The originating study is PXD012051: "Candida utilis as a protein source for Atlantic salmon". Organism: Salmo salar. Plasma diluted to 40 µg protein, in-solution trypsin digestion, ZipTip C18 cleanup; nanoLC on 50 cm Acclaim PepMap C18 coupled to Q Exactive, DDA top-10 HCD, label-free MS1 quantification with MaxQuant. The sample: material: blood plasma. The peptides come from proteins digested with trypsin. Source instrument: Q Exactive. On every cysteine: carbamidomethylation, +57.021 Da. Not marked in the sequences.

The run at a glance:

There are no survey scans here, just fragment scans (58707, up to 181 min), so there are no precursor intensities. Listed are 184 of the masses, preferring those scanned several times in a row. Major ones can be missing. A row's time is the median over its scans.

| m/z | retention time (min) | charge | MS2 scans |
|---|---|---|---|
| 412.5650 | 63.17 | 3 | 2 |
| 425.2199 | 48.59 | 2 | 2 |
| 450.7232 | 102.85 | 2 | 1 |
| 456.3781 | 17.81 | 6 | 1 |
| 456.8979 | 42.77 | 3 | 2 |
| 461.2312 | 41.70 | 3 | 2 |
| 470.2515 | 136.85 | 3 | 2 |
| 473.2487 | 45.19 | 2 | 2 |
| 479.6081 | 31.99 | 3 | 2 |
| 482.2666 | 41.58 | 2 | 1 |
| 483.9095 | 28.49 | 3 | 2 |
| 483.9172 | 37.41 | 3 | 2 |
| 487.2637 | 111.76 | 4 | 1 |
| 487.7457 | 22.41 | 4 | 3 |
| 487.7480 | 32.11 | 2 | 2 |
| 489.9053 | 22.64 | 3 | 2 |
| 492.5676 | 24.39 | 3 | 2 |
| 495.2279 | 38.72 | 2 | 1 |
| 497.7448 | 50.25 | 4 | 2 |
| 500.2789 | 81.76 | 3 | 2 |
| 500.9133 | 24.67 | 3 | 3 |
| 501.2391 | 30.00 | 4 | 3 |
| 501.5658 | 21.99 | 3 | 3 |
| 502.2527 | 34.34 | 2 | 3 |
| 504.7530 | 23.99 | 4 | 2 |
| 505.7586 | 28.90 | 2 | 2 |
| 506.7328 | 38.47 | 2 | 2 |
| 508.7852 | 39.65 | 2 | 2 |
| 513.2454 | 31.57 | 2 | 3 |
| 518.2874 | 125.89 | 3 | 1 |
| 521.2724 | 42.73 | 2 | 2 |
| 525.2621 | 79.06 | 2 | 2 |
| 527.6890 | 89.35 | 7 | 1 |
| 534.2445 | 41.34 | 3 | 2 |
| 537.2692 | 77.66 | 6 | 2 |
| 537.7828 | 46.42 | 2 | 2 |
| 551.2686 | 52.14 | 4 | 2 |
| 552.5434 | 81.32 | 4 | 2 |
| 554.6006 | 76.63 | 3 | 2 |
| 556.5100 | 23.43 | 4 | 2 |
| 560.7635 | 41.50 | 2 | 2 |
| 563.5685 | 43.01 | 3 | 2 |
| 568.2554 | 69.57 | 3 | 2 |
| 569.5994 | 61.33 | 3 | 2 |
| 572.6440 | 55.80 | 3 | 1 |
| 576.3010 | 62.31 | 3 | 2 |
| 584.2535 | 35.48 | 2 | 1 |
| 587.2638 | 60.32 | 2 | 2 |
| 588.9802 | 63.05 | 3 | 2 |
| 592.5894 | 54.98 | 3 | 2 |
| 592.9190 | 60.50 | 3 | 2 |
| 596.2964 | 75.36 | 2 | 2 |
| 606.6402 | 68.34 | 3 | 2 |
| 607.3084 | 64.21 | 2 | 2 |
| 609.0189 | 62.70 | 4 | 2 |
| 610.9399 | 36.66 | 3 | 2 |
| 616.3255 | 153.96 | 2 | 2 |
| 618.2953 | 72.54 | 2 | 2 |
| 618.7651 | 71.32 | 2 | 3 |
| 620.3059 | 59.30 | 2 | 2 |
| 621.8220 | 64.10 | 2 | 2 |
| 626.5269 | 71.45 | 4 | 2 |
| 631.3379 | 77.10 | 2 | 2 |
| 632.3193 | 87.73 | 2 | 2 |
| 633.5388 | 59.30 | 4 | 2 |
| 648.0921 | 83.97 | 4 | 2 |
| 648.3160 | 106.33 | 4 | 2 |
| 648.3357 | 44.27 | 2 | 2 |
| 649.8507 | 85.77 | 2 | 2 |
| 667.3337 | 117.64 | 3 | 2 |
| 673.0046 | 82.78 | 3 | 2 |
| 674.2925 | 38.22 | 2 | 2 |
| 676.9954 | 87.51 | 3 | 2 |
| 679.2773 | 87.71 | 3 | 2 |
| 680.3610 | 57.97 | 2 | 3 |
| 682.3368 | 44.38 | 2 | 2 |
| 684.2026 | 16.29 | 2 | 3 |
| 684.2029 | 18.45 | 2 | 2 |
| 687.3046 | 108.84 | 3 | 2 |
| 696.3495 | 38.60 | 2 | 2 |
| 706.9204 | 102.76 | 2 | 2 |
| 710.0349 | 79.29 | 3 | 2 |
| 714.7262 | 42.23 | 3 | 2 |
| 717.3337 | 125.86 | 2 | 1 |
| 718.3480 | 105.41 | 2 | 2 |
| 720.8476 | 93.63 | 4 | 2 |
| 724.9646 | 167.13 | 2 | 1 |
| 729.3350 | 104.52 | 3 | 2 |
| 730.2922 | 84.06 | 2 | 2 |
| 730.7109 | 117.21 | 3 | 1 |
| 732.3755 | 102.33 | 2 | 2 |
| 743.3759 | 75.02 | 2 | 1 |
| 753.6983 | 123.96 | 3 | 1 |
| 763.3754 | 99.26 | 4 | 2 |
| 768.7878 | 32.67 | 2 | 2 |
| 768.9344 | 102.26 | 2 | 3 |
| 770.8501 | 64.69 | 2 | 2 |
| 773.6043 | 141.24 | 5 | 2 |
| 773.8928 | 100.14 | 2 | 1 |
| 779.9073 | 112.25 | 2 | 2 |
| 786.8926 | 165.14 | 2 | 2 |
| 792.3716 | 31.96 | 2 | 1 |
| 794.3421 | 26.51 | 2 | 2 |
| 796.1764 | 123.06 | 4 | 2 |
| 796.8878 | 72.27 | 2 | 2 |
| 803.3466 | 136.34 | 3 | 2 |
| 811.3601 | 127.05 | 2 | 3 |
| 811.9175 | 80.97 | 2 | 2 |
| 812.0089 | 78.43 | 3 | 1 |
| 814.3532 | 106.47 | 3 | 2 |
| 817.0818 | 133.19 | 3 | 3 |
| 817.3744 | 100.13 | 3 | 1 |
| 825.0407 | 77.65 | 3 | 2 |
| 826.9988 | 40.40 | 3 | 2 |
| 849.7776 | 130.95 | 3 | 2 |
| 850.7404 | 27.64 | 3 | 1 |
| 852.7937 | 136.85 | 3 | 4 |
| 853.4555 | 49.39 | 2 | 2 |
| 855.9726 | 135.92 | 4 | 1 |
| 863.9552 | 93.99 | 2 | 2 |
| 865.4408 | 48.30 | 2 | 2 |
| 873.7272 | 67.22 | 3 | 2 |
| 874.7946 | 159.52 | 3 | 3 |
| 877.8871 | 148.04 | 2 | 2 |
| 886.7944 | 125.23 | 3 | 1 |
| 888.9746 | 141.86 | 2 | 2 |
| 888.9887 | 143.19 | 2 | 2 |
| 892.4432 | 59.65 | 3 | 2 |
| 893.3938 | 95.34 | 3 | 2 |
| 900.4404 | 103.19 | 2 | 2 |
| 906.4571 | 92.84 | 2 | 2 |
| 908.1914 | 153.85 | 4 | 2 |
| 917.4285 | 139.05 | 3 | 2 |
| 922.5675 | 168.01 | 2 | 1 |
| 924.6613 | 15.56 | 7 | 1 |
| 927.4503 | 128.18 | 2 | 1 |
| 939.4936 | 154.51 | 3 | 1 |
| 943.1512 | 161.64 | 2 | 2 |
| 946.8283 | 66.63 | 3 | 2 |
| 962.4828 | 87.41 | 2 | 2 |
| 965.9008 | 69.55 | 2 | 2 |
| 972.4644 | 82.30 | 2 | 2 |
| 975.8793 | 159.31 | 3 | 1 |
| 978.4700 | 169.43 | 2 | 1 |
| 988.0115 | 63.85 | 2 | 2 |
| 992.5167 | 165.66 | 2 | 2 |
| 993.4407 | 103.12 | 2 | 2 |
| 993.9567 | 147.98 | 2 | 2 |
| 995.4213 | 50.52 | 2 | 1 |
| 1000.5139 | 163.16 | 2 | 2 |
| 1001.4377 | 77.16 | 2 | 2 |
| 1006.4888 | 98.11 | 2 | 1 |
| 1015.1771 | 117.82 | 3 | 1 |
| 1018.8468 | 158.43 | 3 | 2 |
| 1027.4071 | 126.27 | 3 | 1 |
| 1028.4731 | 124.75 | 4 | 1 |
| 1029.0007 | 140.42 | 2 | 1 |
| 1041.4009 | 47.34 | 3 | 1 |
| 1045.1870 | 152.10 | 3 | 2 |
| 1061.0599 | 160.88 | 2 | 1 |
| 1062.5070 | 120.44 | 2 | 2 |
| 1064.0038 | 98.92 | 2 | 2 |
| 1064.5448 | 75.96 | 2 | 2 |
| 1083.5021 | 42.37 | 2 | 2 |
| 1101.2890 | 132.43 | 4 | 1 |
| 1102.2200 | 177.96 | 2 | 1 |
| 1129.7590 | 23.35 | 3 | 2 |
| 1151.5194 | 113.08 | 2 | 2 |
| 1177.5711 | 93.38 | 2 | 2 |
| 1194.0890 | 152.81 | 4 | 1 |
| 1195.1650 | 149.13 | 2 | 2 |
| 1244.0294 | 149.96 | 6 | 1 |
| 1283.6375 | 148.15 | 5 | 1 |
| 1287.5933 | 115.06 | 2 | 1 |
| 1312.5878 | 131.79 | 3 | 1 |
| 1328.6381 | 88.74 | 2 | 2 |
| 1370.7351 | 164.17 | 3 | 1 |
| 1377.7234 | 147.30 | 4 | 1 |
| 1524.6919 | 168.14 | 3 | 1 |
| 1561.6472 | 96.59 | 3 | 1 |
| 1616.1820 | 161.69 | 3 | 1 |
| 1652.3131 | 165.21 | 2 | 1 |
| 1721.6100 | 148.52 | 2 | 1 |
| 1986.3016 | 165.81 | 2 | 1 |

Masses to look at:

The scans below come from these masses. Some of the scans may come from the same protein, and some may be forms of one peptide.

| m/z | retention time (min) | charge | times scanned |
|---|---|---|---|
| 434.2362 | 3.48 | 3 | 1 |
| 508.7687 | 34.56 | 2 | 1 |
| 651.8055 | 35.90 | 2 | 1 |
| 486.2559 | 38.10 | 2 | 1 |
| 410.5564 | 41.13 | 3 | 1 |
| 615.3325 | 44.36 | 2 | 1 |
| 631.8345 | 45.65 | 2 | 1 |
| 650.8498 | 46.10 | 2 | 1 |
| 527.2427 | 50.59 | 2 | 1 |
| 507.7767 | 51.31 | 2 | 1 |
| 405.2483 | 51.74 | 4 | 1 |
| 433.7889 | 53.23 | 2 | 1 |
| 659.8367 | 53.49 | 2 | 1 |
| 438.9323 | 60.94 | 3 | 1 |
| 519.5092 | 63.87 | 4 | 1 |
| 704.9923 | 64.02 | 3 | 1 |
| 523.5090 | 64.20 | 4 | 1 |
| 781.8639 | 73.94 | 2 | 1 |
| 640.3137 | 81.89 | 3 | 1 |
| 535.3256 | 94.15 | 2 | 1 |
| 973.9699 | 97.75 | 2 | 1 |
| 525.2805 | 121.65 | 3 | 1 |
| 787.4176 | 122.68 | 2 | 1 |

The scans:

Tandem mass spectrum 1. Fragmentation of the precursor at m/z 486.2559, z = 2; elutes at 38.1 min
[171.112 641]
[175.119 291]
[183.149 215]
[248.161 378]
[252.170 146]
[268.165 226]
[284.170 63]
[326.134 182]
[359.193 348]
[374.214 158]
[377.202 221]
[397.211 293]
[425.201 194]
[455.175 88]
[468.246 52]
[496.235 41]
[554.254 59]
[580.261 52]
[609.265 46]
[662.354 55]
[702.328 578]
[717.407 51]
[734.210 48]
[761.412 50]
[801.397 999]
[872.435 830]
Fragment ions: [(171.112, "b(2)"), (248.161, "y(2)"), (252.170, "b(3)-H2O"), (326.134, "int N(-nh3)VE"), (359.193, "y(3)-H2O"), (377.202, "y(3)"), (425.201, "int VN(-nh3)VE"), (455.175, "int N(-nh3)VEE"), (702.328, "y(6)"), (801.397, "y(7)"), (872.435, "y(8)")]
Best hit: VAVN(-nh3)VEETK (prob. 70%)

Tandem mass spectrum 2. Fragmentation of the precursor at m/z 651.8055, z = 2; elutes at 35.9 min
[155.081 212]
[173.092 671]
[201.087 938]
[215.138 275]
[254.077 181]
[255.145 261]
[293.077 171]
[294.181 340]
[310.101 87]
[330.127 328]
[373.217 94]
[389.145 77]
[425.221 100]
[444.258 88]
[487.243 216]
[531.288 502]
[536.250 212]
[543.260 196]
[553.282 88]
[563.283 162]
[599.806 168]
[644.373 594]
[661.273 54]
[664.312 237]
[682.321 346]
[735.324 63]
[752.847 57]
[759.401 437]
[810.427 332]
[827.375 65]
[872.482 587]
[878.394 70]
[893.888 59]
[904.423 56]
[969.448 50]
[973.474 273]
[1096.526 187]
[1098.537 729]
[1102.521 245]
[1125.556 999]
Fragment ions: [(173.092, "a(2)"), (201.087, "b(2)"), (294.181, "y(2)"), (330.127, "b(3)"), (389.145, "int EQM"), (425.221, "y(3)"), (487.243, "y(7)^2+"), (536.250, "y(4)-NH3"), (553.282, "y(4)"), (664.312, "y(5)-H2O"), (682.321, "y(5)"), (878.394, "b(7)"), (973.474, "y(7)"), (1102.521, "y(8)")]
Best hit: AEEYKEQMFK (prob. 99%)

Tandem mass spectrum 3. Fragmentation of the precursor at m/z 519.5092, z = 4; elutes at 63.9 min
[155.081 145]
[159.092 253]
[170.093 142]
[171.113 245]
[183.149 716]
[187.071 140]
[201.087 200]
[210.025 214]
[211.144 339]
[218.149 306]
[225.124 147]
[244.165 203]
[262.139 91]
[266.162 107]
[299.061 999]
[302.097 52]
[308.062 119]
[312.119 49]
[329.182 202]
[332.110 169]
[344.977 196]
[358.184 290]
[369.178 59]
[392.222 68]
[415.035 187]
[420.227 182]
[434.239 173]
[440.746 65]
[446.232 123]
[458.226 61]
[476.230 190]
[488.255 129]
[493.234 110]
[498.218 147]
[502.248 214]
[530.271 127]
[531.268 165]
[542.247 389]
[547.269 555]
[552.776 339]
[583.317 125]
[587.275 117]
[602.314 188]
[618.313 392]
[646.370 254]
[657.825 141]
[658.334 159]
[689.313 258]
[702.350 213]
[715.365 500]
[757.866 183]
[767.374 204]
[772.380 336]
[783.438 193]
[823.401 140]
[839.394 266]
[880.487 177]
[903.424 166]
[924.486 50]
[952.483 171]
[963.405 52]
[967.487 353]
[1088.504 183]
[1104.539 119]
Fragment ions: [(171.113, "b(2)"), (218.149, "y(2)"), (329.182, "y(3)-H2O"), (332.110, "int SED"), (358.184, "y(7)^2+"), (369.178, "int PAAE"), (458.226, "y(4)-H2O"), (476.230, "y(4)"), (498.218, "int PAAEE"), (542.247, "int PLSED"), (547.269, "y(5)"), (618.313, "y(6)"), (689.313, "int PLSEDF"), (715.365, "y(7)"), (772.380, "y(8)"), (903.424, "y(9)"), (1088.504, "y(11)")]
Best hit: VAPLSEDFKGQMGPAAEEAK (prob. 90%)
Further peaks fit a co-eluting peptide: LQDGEEAEVHKEFETWK (4+, m/z 519.50): y(3) 434.239, y(6) 839.394, y(7) 967.487, y(8) 1104.539

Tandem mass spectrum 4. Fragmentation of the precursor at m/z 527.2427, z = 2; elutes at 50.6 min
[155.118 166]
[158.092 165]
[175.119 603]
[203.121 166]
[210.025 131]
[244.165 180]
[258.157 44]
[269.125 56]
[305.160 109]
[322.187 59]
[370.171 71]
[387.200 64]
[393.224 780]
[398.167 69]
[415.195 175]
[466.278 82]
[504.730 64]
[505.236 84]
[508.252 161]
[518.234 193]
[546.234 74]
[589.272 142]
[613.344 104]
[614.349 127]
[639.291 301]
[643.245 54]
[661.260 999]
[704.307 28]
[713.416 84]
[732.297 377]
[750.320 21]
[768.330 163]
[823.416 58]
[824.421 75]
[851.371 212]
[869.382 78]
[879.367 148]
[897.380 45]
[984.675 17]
Fragment ions: [(158.092, "y(1)-NH3"), (175.119, "y(1)"), (258.157, "a(2)"), (269.125, "b(2)-NH3"), (305.160, "y(2)-NH3"), (322.187, "y(2)"), (387.200, "a(3)"), (393.224, "y(3)"), (398.167, "b(3)-NH3"), (415.195, "b(3)"), (508.252, "y(4)"), (518.234, "parent-H2O^2+"), (546.234, "b(4)"), (639.291, "y(5)"), (643.245, "b(5)-H2O"), (661.260, "b(5)"), (704.307, "a(6)"), (732.297, "b(6)"), (750.320, "y(6)-H2O"), (768.330, "y(6)"), (851.371, "y(7)-H2O"), (869.382, "y(7)"), (879.367, "b(7)")]
Best hit: (fo)-RTEMDAFR (prob. 90%)

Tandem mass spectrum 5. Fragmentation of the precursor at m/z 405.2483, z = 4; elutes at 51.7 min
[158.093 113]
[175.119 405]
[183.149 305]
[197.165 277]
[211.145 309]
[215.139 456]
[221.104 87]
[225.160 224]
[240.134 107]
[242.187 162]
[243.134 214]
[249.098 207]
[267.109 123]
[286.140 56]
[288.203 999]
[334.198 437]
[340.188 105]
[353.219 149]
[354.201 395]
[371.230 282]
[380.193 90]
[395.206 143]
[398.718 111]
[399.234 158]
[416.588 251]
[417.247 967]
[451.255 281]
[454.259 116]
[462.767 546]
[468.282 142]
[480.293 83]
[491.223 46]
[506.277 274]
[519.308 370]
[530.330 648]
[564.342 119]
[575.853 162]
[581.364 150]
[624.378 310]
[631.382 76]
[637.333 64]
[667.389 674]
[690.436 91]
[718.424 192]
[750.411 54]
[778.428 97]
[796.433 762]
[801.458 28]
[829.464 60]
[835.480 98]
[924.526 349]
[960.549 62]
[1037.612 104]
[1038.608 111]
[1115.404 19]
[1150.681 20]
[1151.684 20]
Fragment ions: [(158.093, "y(1)-NH3"), (175.119, "y(1)"), (183.149, "int PL-CO"), (211.145, "int PL"), (215.139, "int LE-CO"), (225.160, "b(2)-NH3"), (242.187, "b(2)"), (243.134, "int LE"), (249.098, "int EH-H2O"), (267.109, "int EH"), (288.203, "y(2)"), (334.198, "y(5)^2+"), (340.188, "int LEP"), (353.219, "b(3)-H2O"), (354.201, "b(3)-NH3"), (371.230, "b(3)"), (380.193, "int EHI"), (395.206, "int KEH"), (398.718, "y(6)^2+"), (399.234, "y(3)-H2O"), (416.588, "y(10)^3+"), (417.247, "y(3)"), (451.255, "b(4)-NH3"), (454.259, "y(7)-NH3^2+"), (462.767, "y(7)^2+"), (468.282, "b(4)"), (519.308, "y(8)^2+"), (530.330, "y(4)"), (564.342, "b(5)-NH3"), (575.853, "y(9)^2+"), (581.364, "b(5)"), (624.378, "y(10)^2+"), (667.389, "y(5)"), (718.424, "int PLIKEH"), (778.428, "y(6)-H2O"), (796.433, "y(6)"), (924.526, "y(7)"), (1037.612, "y(8)"), (1038.608, "y(8) isotope")]
Best hit: KLEPLIKEHIELR (prob. 99%)

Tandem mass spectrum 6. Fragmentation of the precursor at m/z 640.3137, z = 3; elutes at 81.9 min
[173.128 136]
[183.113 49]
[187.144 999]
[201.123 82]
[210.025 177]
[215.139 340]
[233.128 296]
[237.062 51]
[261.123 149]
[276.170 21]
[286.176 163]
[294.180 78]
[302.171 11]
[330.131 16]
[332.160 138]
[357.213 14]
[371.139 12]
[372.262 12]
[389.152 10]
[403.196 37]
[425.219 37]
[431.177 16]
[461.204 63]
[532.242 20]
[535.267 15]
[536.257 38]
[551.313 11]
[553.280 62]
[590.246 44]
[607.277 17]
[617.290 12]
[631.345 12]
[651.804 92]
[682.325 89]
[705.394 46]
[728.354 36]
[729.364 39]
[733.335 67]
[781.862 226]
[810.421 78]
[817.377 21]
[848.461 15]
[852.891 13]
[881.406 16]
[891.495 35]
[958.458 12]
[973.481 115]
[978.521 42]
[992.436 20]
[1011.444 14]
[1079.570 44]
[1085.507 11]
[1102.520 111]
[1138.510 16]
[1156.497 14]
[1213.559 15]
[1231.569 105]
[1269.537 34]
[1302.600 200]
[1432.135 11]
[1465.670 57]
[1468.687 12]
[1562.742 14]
Compared with scan 2, the neutral mass is about 616.32 Da heavier. Recurring here: that scan's y(2), y(3), y(4), y(5), y(7) and y(8).
Fragment ions: [(187.144, "a(2)"), (215.139, "b(2)"), (233.128, "int PY-CO"), (261.123, "int PY"), (276.170, "y(2)-H2O"), (286.176, "b(3)"), (294.180, "y(2)"), (330.131, "int AEE"), (332.160, "int APY"), (357.213, "b(4)"), (403.196, "int AAPY"), (425.219, "y(3)"), (461.204, "int PYAE"), (535.267, "y(4)-H2O"), (536.257, "y(4)-NH3"), (553.280, "y(4)"), (590.246, "int PYAEE"), (607.277, "y(9)-H2O^2+"), (651.804, "y(10)^2+"), (682.325, "y(5)"), (733.335, "y(11)^2+"), (781.862, "y(12)^2+"), (810.421, "y(6)"), (817.377, "y(13)^2+"), (852.891, "y(14)^2+"), (973.481, "y(7)"), (1085.507, "y(8)-NH3"), (1102.520, "y(8)"), (1213.559, "y(9)-H2O"), (1231.569, "y(9)"), (1302.600, "y(10)"), (1465.670, "y(11)")]
Best hit: TLAAPYAEEYKEQMFK (prob. 99%)

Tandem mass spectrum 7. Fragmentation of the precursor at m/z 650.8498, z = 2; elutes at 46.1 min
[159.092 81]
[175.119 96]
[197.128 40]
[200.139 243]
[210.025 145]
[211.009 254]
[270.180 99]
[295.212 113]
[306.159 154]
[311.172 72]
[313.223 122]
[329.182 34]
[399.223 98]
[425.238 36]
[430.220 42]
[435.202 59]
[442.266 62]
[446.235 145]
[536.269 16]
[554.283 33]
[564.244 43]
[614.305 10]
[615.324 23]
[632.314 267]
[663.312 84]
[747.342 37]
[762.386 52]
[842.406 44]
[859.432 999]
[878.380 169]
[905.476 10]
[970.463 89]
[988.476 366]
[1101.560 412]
Fragment ions: [(175.119, "y(1)"), (197.128, "int PV"), (200.139, "b(2)"), (295.212, "b(3)-H2O"), (306.159, "y(2)"), (313.223, "b(3)"), (425.238, "b(4)-NH3"), (430.220, "y(7)^2+"), (435.202, "y(3)"), (442.266, "b(4)"), (554.283, "int PVVEE"), (564.244, "y(4)"), (663.312, "y(5)"), (762.386, "y(6)"), (842.406, "y(7)-NH3"), (859.432, "y(7)"), (970.463, "y(8)-H2O"), (988.476, "y(8)"), (1101.560, "y(9)")]
Best hit: AKIEPVVEEMR (prob. 99%)

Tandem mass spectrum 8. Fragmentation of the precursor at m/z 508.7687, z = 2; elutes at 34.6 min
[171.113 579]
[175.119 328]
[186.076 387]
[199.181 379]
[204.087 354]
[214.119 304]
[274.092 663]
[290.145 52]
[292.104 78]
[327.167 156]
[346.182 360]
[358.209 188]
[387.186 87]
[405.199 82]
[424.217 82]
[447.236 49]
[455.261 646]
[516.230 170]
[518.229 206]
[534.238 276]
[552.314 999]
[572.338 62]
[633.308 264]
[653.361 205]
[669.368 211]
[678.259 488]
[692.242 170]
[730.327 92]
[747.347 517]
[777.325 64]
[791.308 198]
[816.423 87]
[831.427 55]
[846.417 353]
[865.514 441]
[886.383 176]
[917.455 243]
Fragment ions: [(171.113, "b(2)"), (387.186, "y(3)-H2O"), (405.199, "y(3)"), (516.230, "y(4)-H2O"), (534.238, "y(4)"), (633.308, "y(5)"), (730.327, "y(6)-NH3"), (747.347, "y(6)"), (846.417, "y(7)"), (917.455, "y(8)")]
Best hit: VAVNVEET(fo)K (prob. 85%)

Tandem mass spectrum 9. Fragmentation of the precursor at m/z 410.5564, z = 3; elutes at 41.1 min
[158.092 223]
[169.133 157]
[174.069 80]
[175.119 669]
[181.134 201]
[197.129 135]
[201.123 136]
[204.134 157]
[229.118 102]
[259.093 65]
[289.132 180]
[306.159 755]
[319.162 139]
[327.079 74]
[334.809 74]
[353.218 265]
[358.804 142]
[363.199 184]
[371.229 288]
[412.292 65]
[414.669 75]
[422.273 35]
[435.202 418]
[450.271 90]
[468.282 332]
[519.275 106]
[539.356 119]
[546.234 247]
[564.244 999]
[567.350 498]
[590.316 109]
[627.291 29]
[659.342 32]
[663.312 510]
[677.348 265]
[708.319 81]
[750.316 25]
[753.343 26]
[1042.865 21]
Compared with scan 7, the neutral mass is about 71.04 Da lighter. The peaks in common include scan 7's y(1), y(2), y(3), y(4) and y(5). Moved by the same mass: scan 7's b(4) to 371.229 (b(3) here).
Fragment ions: [(158.092, "y(1)-NH3"), (169.133, "int PV-CO"), (175.119, "y(1)"), (197.129, "int PV"), (201.123, "int VE-CO"), (229.118, "int VE"), (259.093, "int EE"), (289.132, "y(2)-NH3"), (306.159, "y(2)"), (353.218, "b(3)-H2O"), (371.229, "b(3)"), (435.202, "y(3)"), (450.271, "b(4)-H2O"), (468.282, "b(4)"), (519.275, "b(9)-H2O^2+"), (539.356, "a(5)"), (546.234, "y(4)-H2O"), (564.244, "y(4)"), (567.350, "b(5)"), (663.312, "y(5)")]
Best hit: KIEPVVEEMR (prob. 99%)

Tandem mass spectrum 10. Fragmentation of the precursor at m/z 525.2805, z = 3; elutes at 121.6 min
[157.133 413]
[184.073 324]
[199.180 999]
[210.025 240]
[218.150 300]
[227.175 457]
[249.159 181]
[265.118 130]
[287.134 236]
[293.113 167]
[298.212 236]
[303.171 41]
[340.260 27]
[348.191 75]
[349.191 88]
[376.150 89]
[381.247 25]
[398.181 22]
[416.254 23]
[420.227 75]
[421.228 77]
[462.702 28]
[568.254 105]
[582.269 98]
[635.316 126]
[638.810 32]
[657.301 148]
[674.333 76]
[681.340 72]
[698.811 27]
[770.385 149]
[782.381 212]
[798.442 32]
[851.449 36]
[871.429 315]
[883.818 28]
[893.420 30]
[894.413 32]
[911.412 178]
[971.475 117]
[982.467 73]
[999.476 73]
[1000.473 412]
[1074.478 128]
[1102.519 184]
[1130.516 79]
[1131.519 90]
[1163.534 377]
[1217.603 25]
Fragment ions: none made
Best hit: unknown

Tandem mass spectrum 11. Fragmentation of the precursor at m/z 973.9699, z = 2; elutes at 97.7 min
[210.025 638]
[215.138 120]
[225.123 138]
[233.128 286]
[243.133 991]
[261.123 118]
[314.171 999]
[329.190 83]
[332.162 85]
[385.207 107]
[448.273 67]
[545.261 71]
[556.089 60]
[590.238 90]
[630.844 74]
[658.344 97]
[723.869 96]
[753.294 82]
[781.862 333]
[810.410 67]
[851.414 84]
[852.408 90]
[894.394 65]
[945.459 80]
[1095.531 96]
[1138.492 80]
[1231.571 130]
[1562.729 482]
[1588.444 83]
Fragment ions: [(215.138, "a(2)"), (225.123, "b(2)-H2O"), (233.128, "int PY-CO"), (243.133, "b(2)"), (261.123, "int PY"), (314.171, "b(3)"), (332.162, "int APY"), (385.207, "b(4)"), (781.862, "y(12)^2+"), (810.410, "y(6)"), (1231.571, "y(9)"), (1562.729, "y(12)")]
Best hit: (fo)-TLAAPYAEEYKEQMFK (prob. 35%)

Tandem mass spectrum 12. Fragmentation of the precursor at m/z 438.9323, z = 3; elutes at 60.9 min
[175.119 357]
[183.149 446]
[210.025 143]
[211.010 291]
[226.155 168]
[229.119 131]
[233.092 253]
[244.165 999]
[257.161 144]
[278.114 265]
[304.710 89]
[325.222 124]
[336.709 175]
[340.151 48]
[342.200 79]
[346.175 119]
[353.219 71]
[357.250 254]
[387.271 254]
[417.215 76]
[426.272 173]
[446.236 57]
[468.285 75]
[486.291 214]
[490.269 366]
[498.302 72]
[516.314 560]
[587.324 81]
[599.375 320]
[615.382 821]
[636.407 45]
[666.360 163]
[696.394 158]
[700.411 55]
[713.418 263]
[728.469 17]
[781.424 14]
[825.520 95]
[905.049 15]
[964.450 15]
Fragment ions: [(175.119, "y(1)"), (257.161, "y(2)-NH3"), (325.222, "b(3)-H2O"), (342.200, "int IVE"), (387.271, "y(3)"), (426.272, "b(4)-CH4SO"), (490.269, "b(4)"), (498.302, "y(4)-H2O"), (516.314, "y(4)"), (587.324, "b(5)"), (615.382, "y(5)"), (636.407, "b(6)-CH4SO"), (700.411, "b(6)"), (728.469, "y(6)"), (825.520, "y(7)")]
Best hit: TKLM(ox)PIVEIVR (prob. 99%)
Further peaks fit a co-eluting peptide: YNIELPK (2+, m/z 438.74): y(2) 244.165, b(2) 278.114, y(3) 357.250, y(4) 486.291, y(5) 599.375, y(6) 713.418

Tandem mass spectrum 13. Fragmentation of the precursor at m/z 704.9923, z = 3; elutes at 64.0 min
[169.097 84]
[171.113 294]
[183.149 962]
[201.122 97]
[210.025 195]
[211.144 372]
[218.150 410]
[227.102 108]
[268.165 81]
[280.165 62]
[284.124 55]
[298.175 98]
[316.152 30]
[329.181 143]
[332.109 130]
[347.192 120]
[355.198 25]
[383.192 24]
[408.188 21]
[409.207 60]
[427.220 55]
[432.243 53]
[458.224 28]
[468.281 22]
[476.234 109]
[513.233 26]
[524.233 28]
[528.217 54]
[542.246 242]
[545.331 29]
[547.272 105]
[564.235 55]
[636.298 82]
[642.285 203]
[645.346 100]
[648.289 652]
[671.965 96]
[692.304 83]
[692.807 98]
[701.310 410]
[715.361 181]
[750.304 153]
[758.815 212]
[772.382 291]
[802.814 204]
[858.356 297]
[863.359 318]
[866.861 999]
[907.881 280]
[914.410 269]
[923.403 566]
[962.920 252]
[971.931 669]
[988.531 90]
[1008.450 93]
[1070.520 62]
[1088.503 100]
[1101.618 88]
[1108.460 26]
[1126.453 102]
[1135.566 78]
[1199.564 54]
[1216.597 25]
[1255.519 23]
Against scan 3, this peptide measures about 37.95 Da heavier. The peaks in common include that scan's b(2), y(2), y(4), y(5), y(7), y(8) and y(11).
Fragment ions: [(169.097, "int AP"), (171.113, "b(2)"), (183.149, "int PL-CO"), (201.122, "y(2)-NH3"), (211.144, "int PL"), (218.150, "y(2)"), (268.165, "b(3)"), (280.165, "int PLS-H2O"), (298.175, "int PLS"), (329.181, "y(3)-H2O"), (347.192, "y(3)"), (427.220, "int PLSE"), (458.224, "y(4)-H2O"), (468.281, "b(5)"), (476.234, "y(4)"), (513.233, "b(9)^2+"), (547.272, "y(5)"), (648.289, "y(18)^3+"), (671.965, "y(19)^3+"), (715.361, "y(7)"), (750.304, "b(7)"), (772.382, "y(8)"), (866.861, "y(16)^2+"), (923.403, "y(17)^2+"), (962.920, "y(18)-H2O^2+"), (971.931, "y(18)^2+"), (1088.503, "y(11)"), (1199.564, "y(12)-NH3"), (1216.597, "y(12)")]
Best hit: VAPLSEDFKGQMGPAAEEAK + a calcium ion in place of two protons (+37.947 Da) (site open) (prob. 90%)

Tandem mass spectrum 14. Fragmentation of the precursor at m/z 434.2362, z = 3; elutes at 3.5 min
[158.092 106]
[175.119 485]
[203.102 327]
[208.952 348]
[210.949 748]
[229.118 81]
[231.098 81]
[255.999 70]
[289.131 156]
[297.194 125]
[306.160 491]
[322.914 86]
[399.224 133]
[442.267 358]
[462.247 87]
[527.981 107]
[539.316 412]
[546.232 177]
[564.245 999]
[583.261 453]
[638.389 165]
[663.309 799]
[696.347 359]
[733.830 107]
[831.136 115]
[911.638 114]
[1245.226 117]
The same neutral mass as scan 7, in a different charge state, but 43 min earlier. Recurring here: that scan's b(4), y(1), y(2), y(4) and y(5).
Fragment ions: [(158.092, "y(1)-NH3"), (175.119, "y(1)"), (229.118, "int VE"), (289.131, "y(2)-NH3"), (306.160, "y(2)"), (442.267, "b(4)"), (539.316, "b(5)"), (546.232, "y(4)-H2O"), (564.245, "y(4)"), (638.389, "b(6)"), (663.309, "y(5)")]
Best hit: AKIEPVVEEMR (prob. 99%)

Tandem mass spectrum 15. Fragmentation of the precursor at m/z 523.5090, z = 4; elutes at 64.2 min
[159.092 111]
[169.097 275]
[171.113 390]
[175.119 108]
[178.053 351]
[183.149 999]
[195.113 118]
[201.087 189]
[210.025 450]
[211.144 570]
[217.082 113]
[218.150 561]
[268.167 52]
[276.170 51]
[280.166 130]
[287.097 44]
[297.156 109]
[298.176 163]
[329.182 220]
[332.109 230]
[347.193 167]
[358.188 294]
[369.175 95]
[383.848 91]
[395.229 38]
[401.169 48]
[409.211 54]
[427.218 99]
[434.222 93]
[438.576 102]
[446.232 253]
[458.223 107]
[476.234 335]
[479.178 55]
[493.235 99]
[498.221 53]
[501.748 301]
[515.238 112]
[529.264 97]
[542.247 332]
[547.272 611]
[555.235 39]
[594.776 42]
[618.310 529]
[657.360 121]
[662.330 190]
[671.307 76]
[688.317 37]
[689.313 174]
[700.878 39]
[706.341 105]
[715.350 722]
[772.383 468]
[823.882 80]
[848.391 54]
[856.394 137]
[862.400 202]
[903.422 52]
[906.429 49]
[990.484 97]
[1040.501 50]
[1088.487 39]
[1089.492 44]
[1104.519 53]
Compared with scan 3, the neutral mass is about 16.00 Da heavier. The peaks in common include scan 3's b(2), y(2), y(4), y(5), y(6), y(7)^2+ and y(8).
Fragment ions: [(171.113, "b(2)"), (218.150, "y(2)"), (268.167, "b(3)"), (280.166, "int PLS-H2O"), (297.156, "int GPAA"), (298.176, "int PLS"), (329.182, "y(3)-H2O"), (332.109, "int SED"), (347.193, "y(3)"), (358.188, "y(7)^2+"), (369.175, "int PAAE"), (401.169, "int AAEE"), (427.218, "int PLSE"), (458.223, "y(4)-H2O"), (476.234, "y(4)"), (479.178, "int SEDF"), (498.221, "int PAAEE"), (515.238, "y(10)-H2O^2+"), (529.264, "y(5)-H2O"), (542.247, "int PLSED"), (547.272, "y(5)"), (618.310, "y(6)"), (689.313, "int PLSEDF"), (772.383, "y(8)"), (903.422, "y(17)-H2O^2+"), (1040.501, "y(11)-CH4SO")]
Best hit: VAPLSEDFKGQM(ox)GPAAEEAK (prob. 99%)

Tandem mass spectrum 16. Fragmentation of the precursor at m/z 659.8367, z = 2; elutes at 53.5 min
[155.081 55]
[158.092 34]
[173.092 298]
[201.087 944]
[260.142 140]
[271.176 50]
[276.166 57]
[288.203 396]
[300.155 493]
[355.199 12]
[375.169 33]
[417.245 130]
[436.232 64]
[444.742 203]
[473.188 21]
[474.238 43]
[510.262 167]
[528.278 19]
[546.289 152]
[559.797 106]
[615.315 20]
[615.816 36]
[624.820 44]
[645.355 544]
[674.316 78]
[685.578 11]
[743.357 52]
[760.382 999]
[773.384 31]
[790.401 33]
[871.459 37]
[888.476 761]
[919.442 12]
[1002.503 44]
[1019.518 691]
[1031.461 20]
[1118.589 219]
Fragment ions: [(158.092, "y(1)-NH3"), (173.092, "a(2)"), (201.087, "b(2)"), (260.142, "int MK"), (271.176, "y(2)-NH3"), (288.203, "y(2)"), (300.155, "b(3)"), (375.169, "int MKD"), (417.245, "y(3)"), (436.232, "y(7)-NH3^2+"), (444.742, "y(7)^2+"), (473.188, "int DVEE"), (474.238, "int VMKD"), (510.262, "y(8)^2+"), (528.278, "y(4)-H2O"), (546.289, "y(4)"), (559.797, "y(9)^2+"), (615.315, "y(10)-H2O^2+"), (645.355, "y(5)"), (674.316, "b(6)"), (743.357, "y(6)-NH3"), (760.382, "y(6)"), (773.384, "b(7)"), (888.476, "y(7)"), (1019.518, "y(8)"), (1031.461, "b(9)"), (1118.589, "y(9)")]
Best hit: AEVMKDVEELR (prob. 99%)

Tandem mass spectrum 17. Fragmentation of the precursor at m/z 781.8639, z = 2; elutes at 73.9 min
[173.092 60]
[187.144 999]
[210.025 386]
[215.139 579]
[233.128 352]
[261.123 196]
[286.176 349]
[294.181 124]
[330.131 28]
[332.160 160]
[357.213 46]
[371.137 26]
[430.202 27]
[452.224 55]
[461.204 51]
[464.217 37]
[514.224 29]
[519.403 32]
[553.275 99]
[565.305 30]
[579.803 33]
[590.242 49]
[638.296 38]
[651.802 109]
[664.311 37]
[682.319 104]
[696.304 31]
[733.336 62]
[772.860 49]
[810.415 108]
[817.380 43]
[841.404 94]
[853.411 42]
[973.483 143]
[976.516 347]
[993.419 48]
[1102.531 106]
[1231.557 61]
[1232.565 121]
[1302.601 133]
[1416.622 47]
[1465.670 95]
Compared with scan 2, the neutral mass is about 260.12 Da heavier. The peaks in common include that scan's y(2), y(4), y(5), y(7) and y(8). Moved by the same mass: scan 2's b(2) to 461.204 (b(4) here), b(3) to 590.242 (b(5) here).
Fragment ions: [(233.128, "a(2)"), (261.123, "b(2)"), (294.181, "y(2)"), (330.131, "int AEE"), (332.160, "b(3)"), (461.204, "b(4)"), (553.275, "y(4)"), (590.242, "b(5)"), (651.802, "y(10)^2+"), (664.311, "y(5)-H2O"), (682.319, "y(5)"), (733.336, "y(11)^2+"), (772.860, "parent-H2O^2+"), (810.415, "y(6)"), (973.483, "y(7)"), (993.419, "b(8)-NH3"), (1102.531, "y(8)"), (1231.557, "y(9)"), (1302.601, "y(10)"), (1416.622, "b(11)"), (1465.670, "y(11)")]
Best hit: PYAEEYKEQMFK (prob. 99%)

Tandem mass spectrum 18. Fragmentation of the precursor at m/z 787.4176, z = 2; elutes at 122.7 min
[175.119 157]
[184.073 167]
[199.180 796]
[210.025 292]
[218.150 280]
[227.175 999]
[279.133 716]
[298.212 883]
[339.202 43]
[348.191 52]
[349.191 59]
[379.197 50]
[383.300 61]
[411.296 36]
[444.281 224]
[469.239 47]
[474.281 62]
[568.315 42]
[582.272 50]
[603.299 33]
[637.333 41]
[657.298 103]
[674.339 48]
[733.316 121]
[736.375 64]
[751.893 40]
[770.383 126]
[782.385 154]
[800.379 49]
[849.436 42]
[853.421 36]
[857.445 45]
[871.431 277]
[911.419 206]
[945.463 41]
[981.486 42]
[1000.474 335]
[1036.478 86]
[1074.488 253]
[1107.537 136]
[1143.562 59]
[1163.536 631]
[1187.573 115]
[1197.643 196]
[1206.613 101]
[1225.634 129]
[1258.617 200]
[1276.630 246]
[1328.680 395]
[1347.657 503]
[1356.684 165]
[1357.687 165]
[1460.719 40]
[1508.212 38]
Fragment ions: none made
Best hit: none found

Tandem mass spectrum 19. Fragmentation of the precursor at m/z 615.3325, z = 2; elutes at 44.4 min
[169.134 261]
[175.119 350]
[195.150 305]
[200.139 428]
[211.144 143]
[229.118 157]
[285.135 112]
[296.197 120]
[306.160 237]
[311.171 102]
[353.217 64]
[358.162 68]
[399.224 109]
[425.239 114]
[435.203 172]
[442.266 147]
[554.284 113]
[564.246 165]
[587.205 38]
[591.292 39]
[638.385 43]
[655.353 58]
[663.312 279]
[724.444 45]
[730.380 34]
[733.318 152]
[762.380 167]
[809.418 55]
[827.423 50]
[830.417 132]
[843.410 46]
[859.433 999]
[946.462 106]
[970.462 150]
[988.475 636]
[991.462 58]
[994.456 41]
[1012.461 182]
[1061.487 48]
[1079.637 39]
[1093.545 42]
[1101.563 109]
The same neutral mass as scan 9, at another charge, but 3 min later. Shared peaks include that scan's y(1), y(2), y(3), y(4) and y(5).
Fragment ions: [(175.119, "y(1)"), (229.118, "int VE"), (296.197, "int PVV"), (306.160, "y(2)"), (353.217, "b(3)-H2O"), (358.162, "int VEE"), (425.239, "int EPVV"), (435.203, "y(3)"), (554.284, "int PVVEE"), (564.246, "y(4)"), (663.312, "y(5)"), (762.380, "y(6)"), (859.433, "y(7)"), (970.462, "y(8)-H2O"), (988.475, "y(8)"), (1101.563, "y(9)")]
Best hit: KIEPVVEEMR (prob. 99%)

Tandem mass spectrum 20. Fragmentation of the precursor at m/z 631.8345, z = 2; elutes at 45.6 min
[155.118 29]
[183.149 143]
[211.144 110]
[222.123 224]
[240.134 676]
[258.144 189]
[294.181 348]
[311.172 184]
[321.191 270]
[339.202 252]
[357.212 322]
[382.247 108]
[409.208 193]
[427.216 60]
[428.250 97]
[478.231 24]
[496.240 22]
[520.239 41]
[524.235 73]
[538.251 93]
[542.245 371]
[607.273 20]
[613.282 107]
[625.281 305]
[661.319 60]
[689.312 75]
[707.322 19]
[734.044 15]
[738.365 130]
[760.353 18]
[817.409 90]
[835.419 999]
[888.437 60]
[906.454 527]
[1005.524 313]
Fragment ions: [(183.149, "int PL-CO"), (211.144, "int PL"), (240.134, "b(2)-H2O"), (258.144, "b(2)"), (294.181, "y(2)"), (339.202, "b(3)-H2O"), (357.212, "b(3)"), (409.208, "y(3)"), (427.216, "int PLSE"), (428.250, "b(4)"), (520.239, "y(4)-H2O"), (538.251, "y(4)"), (542.245, "int PLSED"), (607.273, "y(5)-H2O"), (625.281, "y(5)"), (689.312, "int PLSEDF"), (738.365, "y(6)"), (817.409, "y(7)-H2O"), (835.419, "y(7)"), (888.437, "y(8)-H2O"), (906.454, "y(8)"), (1005.524, "y(9)")]
Best hit: EKVAPLSEDFK (prob. 99%)

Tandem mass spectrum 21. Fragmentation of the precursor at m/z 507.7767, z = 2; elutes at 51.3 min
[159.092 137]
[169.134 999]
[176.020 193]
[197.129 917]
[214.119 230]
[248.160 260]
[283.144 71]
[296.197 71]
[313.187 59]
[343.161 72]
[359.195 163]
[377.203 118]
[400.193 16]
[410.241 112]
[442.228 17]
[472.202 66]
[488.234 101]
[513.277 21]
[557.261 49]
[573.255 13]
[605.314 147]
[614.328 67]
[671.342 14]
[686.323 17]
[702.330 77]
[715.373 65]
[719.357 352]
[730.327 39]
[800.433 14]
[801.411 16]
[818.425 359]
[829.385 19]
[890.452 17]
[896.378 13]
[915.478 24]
Fragment ions: [(169.134, "a(2)"), (197.129, "b(2)"), (214.119, "int VN"), (248.160, "y(2)"), (296.197, "b(3)"), (313.187, "int VNV"), (343.161, "int NVE"), (359.195, "y(3)-H2O"), (377.203, "y(3)"), (410.241, "b(4)"), (442.228, "int VNVE"), (472.202, "int NVEE"), (488.234, "y(4)-H2O"), (605.314, "y(5)"), (702.330, "y(6)-NH3"), (719.357, "y(6)"), (818.425, "y(7)")]
Best hit: (+26)-VAVNVEETK (prob. 75%)

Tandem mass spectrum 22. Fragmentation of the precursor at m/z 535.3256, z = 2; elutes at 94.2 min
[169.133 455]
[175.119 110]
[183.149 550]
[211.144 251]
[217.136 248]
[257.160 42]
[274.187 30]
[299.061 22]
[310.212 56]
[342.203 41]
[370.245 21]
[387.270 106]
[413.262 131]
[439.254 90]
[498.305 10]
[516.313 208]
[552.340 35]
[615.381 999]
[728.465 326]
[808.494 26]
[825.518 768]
Against scan 12, this peptide measures about 245.14 Da lighter. Recurring here: scan 12's y(1), y(3), y(4), y(5), y(6) and y(7).
Fragment ions: [(175.119, "y(1)"), (183.149, "int PI-CO"), (211.144, "int PI"), (217.136, "a(2)"), (257.160, "y(2)-NH3"), (274.187, "y(2)"), (310.212, "int PIV"), (342.203, "int IVE"), (370.245, "y(3)-NH3"), (387.270, "y(3)"), (413.262, "y(7)^2+"), (439.254, "int PIVE"), (498.305, "y(4)-H2O"), (516.313, "y(4)"), (552.340, "int PIVEI"), (615.381, "y(5)"), (728.465, "y(6)"), (808.494, "y(7)-NH3"), (825.518, "y(7)")]
Best hit: LMPIVEIVR (prob. 99%)

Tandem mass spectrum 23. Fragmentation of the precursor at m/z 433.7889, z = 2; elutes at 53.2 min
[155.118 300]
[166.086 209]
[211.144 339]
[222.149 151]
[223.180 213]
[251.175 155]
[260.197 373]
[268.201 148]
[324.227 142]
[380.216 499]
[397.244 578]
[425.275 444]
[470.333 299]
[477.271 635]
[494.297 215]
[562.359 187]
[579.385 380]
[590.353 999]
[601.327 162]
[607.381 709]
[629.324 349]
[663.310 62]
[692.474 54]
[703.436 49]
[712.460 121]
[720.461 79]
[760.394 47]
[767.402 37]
Fragment ions: [(155.118, "b(1)"), (211.144, "int PL"), (251.175, "b(2)-NH3"), (260.197, "y(2)"), (268.201, "b(2)"), (324.227, "int PLI"), (380.216, "b(3)-NH3"), (397.244, "b(3)"), (425.275, "parent-NH3^2+"), (470.333, "y(4)"), (477.271, "b(4)-NH3"), (494.297, "b(4)"), (579.385, "a(5)"), (590.353, "b(5)-NH3"), (607.381, "b(5)"), (692.474, "a(6)"), (703.436, "b(6)-NH3"), (712.460, "y(6)"), (720.461, "b(6)")]
Best hit: (+26)-KLEPLIK (prob. 90%)

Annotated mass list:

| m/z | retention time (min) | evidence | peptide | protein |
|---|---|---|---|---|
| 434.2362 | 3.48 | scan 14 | AKIEPVVEEMR | Apolipoprotein A-I isoform X1 (A0A1S3NQ06) |
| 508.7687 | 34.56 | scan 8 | VAVNVEET(fo)K | Apolipoprotein A-I isoform X1 (A0A1S3NQ06) |
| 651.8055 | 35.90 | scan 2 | AEEYKEQMFK | Apolipoprotein A-I isoform X1 (A0A1S3NQ06) |
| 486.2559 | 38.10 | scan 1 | VAVN(-nh3)VEETK (uncertain) | Apolipoprotein A-I isoform X1 (A0A1S3NQ06), if the peptide is right |
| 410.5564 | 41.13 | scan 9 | KIEPVVEEMR | Apolipoprotein A-I isoform X1 (A0A1S3NQ06) |
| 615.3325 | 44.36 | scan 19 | KIEPVVEEMR | Apolipoprotein A-I isoform X1 (A0A1S3NQ06) |
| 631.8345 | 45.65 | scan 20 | EKVAPLSEDFK | Apolipoprotein A-I isoform X1 (A0A1S3NQ06) |
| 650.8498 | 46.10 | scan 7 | AKIEPVVEEMR | Apolipoprotein A-I isoform X1 (A0A1S3NQ06) |
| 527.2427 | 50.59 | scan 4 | (fo)-RTEMDAFR | Apolipoprotein A-I isoform X1 (A0A1S3NQ06) |
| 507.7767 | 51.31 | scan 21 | (+26)-VAVNVEETK (uncertain) | Apolipoprotein A-I isoform X1 (A0A1S3NQ06), if the peptide is right |
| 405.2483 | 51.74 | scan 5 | KLEPLIKEHIELR | Apolipoprotein A-I isoform X1 (A0A1S3NQ06) |
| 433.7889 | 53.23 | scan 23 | (+26)-KLEPLIK | Apolipoprotein A-I isoform X1 (A0A1S3NQ06) |
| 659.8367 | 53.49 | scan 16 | AEVMKDVEELR | Apolipoprotein A-I isoform X1 (A0A1S3NQ06) |
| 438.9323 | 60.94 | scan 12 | TKLM(ox)PIVEIVR | Apolipoprotein A-I isoform X1 (A0A1S3NQ06) |
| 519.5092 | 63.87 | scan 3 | VAPLSEDFKGQMGPAAEEAK | Apolipoprotein A-I isoform X1 (A0A1S3NQ06) |
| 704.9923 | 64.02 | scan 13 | VAPLSEDFKGQMGPAAEEAK + a calcium ion in place of two protons (+37.947 Da) (site open) | Apolipoprotein A-I isoform X1 (A0A1S3NQ06) |
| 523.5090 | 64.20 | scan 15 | VAPLSEDFKGQM(ox)GPAAEEAK | Apolipoprotein A-I isoform X1 (A0A1S3NQ06) |
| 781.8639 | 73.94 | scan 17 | PYAEEYKEQMFK | Apolipoprotein A-I isoform X1 (A0A1S3NQ06) |
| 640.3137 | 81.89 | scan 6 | TLAAPYAEEYKEQMFK | Apolipoprotein A-I isoform X1 (A0A1S3NQ06) |
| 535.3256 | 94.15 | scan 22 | LMPIVEIVR | Apolipoprotein A-I isoform X1 (A0A1S3NQ06) |
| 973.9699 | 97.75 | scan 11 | (fo)-TLAAPYAEEYKEQMFK (only a guess) | Apolipoprotein A-I isoform X1 (A0A1S3NQ06), if the peptide is right |
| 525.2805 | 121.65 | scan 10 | unknown | - |
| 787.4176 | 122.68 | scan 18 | unknown | - |

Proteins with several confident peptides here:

- Scans 2, 3, 4, 5, 6, 7, 8, 9, 12, 13, 14, 15, 16, 17, 19, 20, 22 and 23: 14 peptides of Apolipoprotein A-I isoform X1 (LOC100136573, A0A1S3NQ06). These scans cover residues 104-114, 138-169, 172-191, 203-218 and 225-246 of its 262 residues. Scans 1, 11 and 21 may belong here too.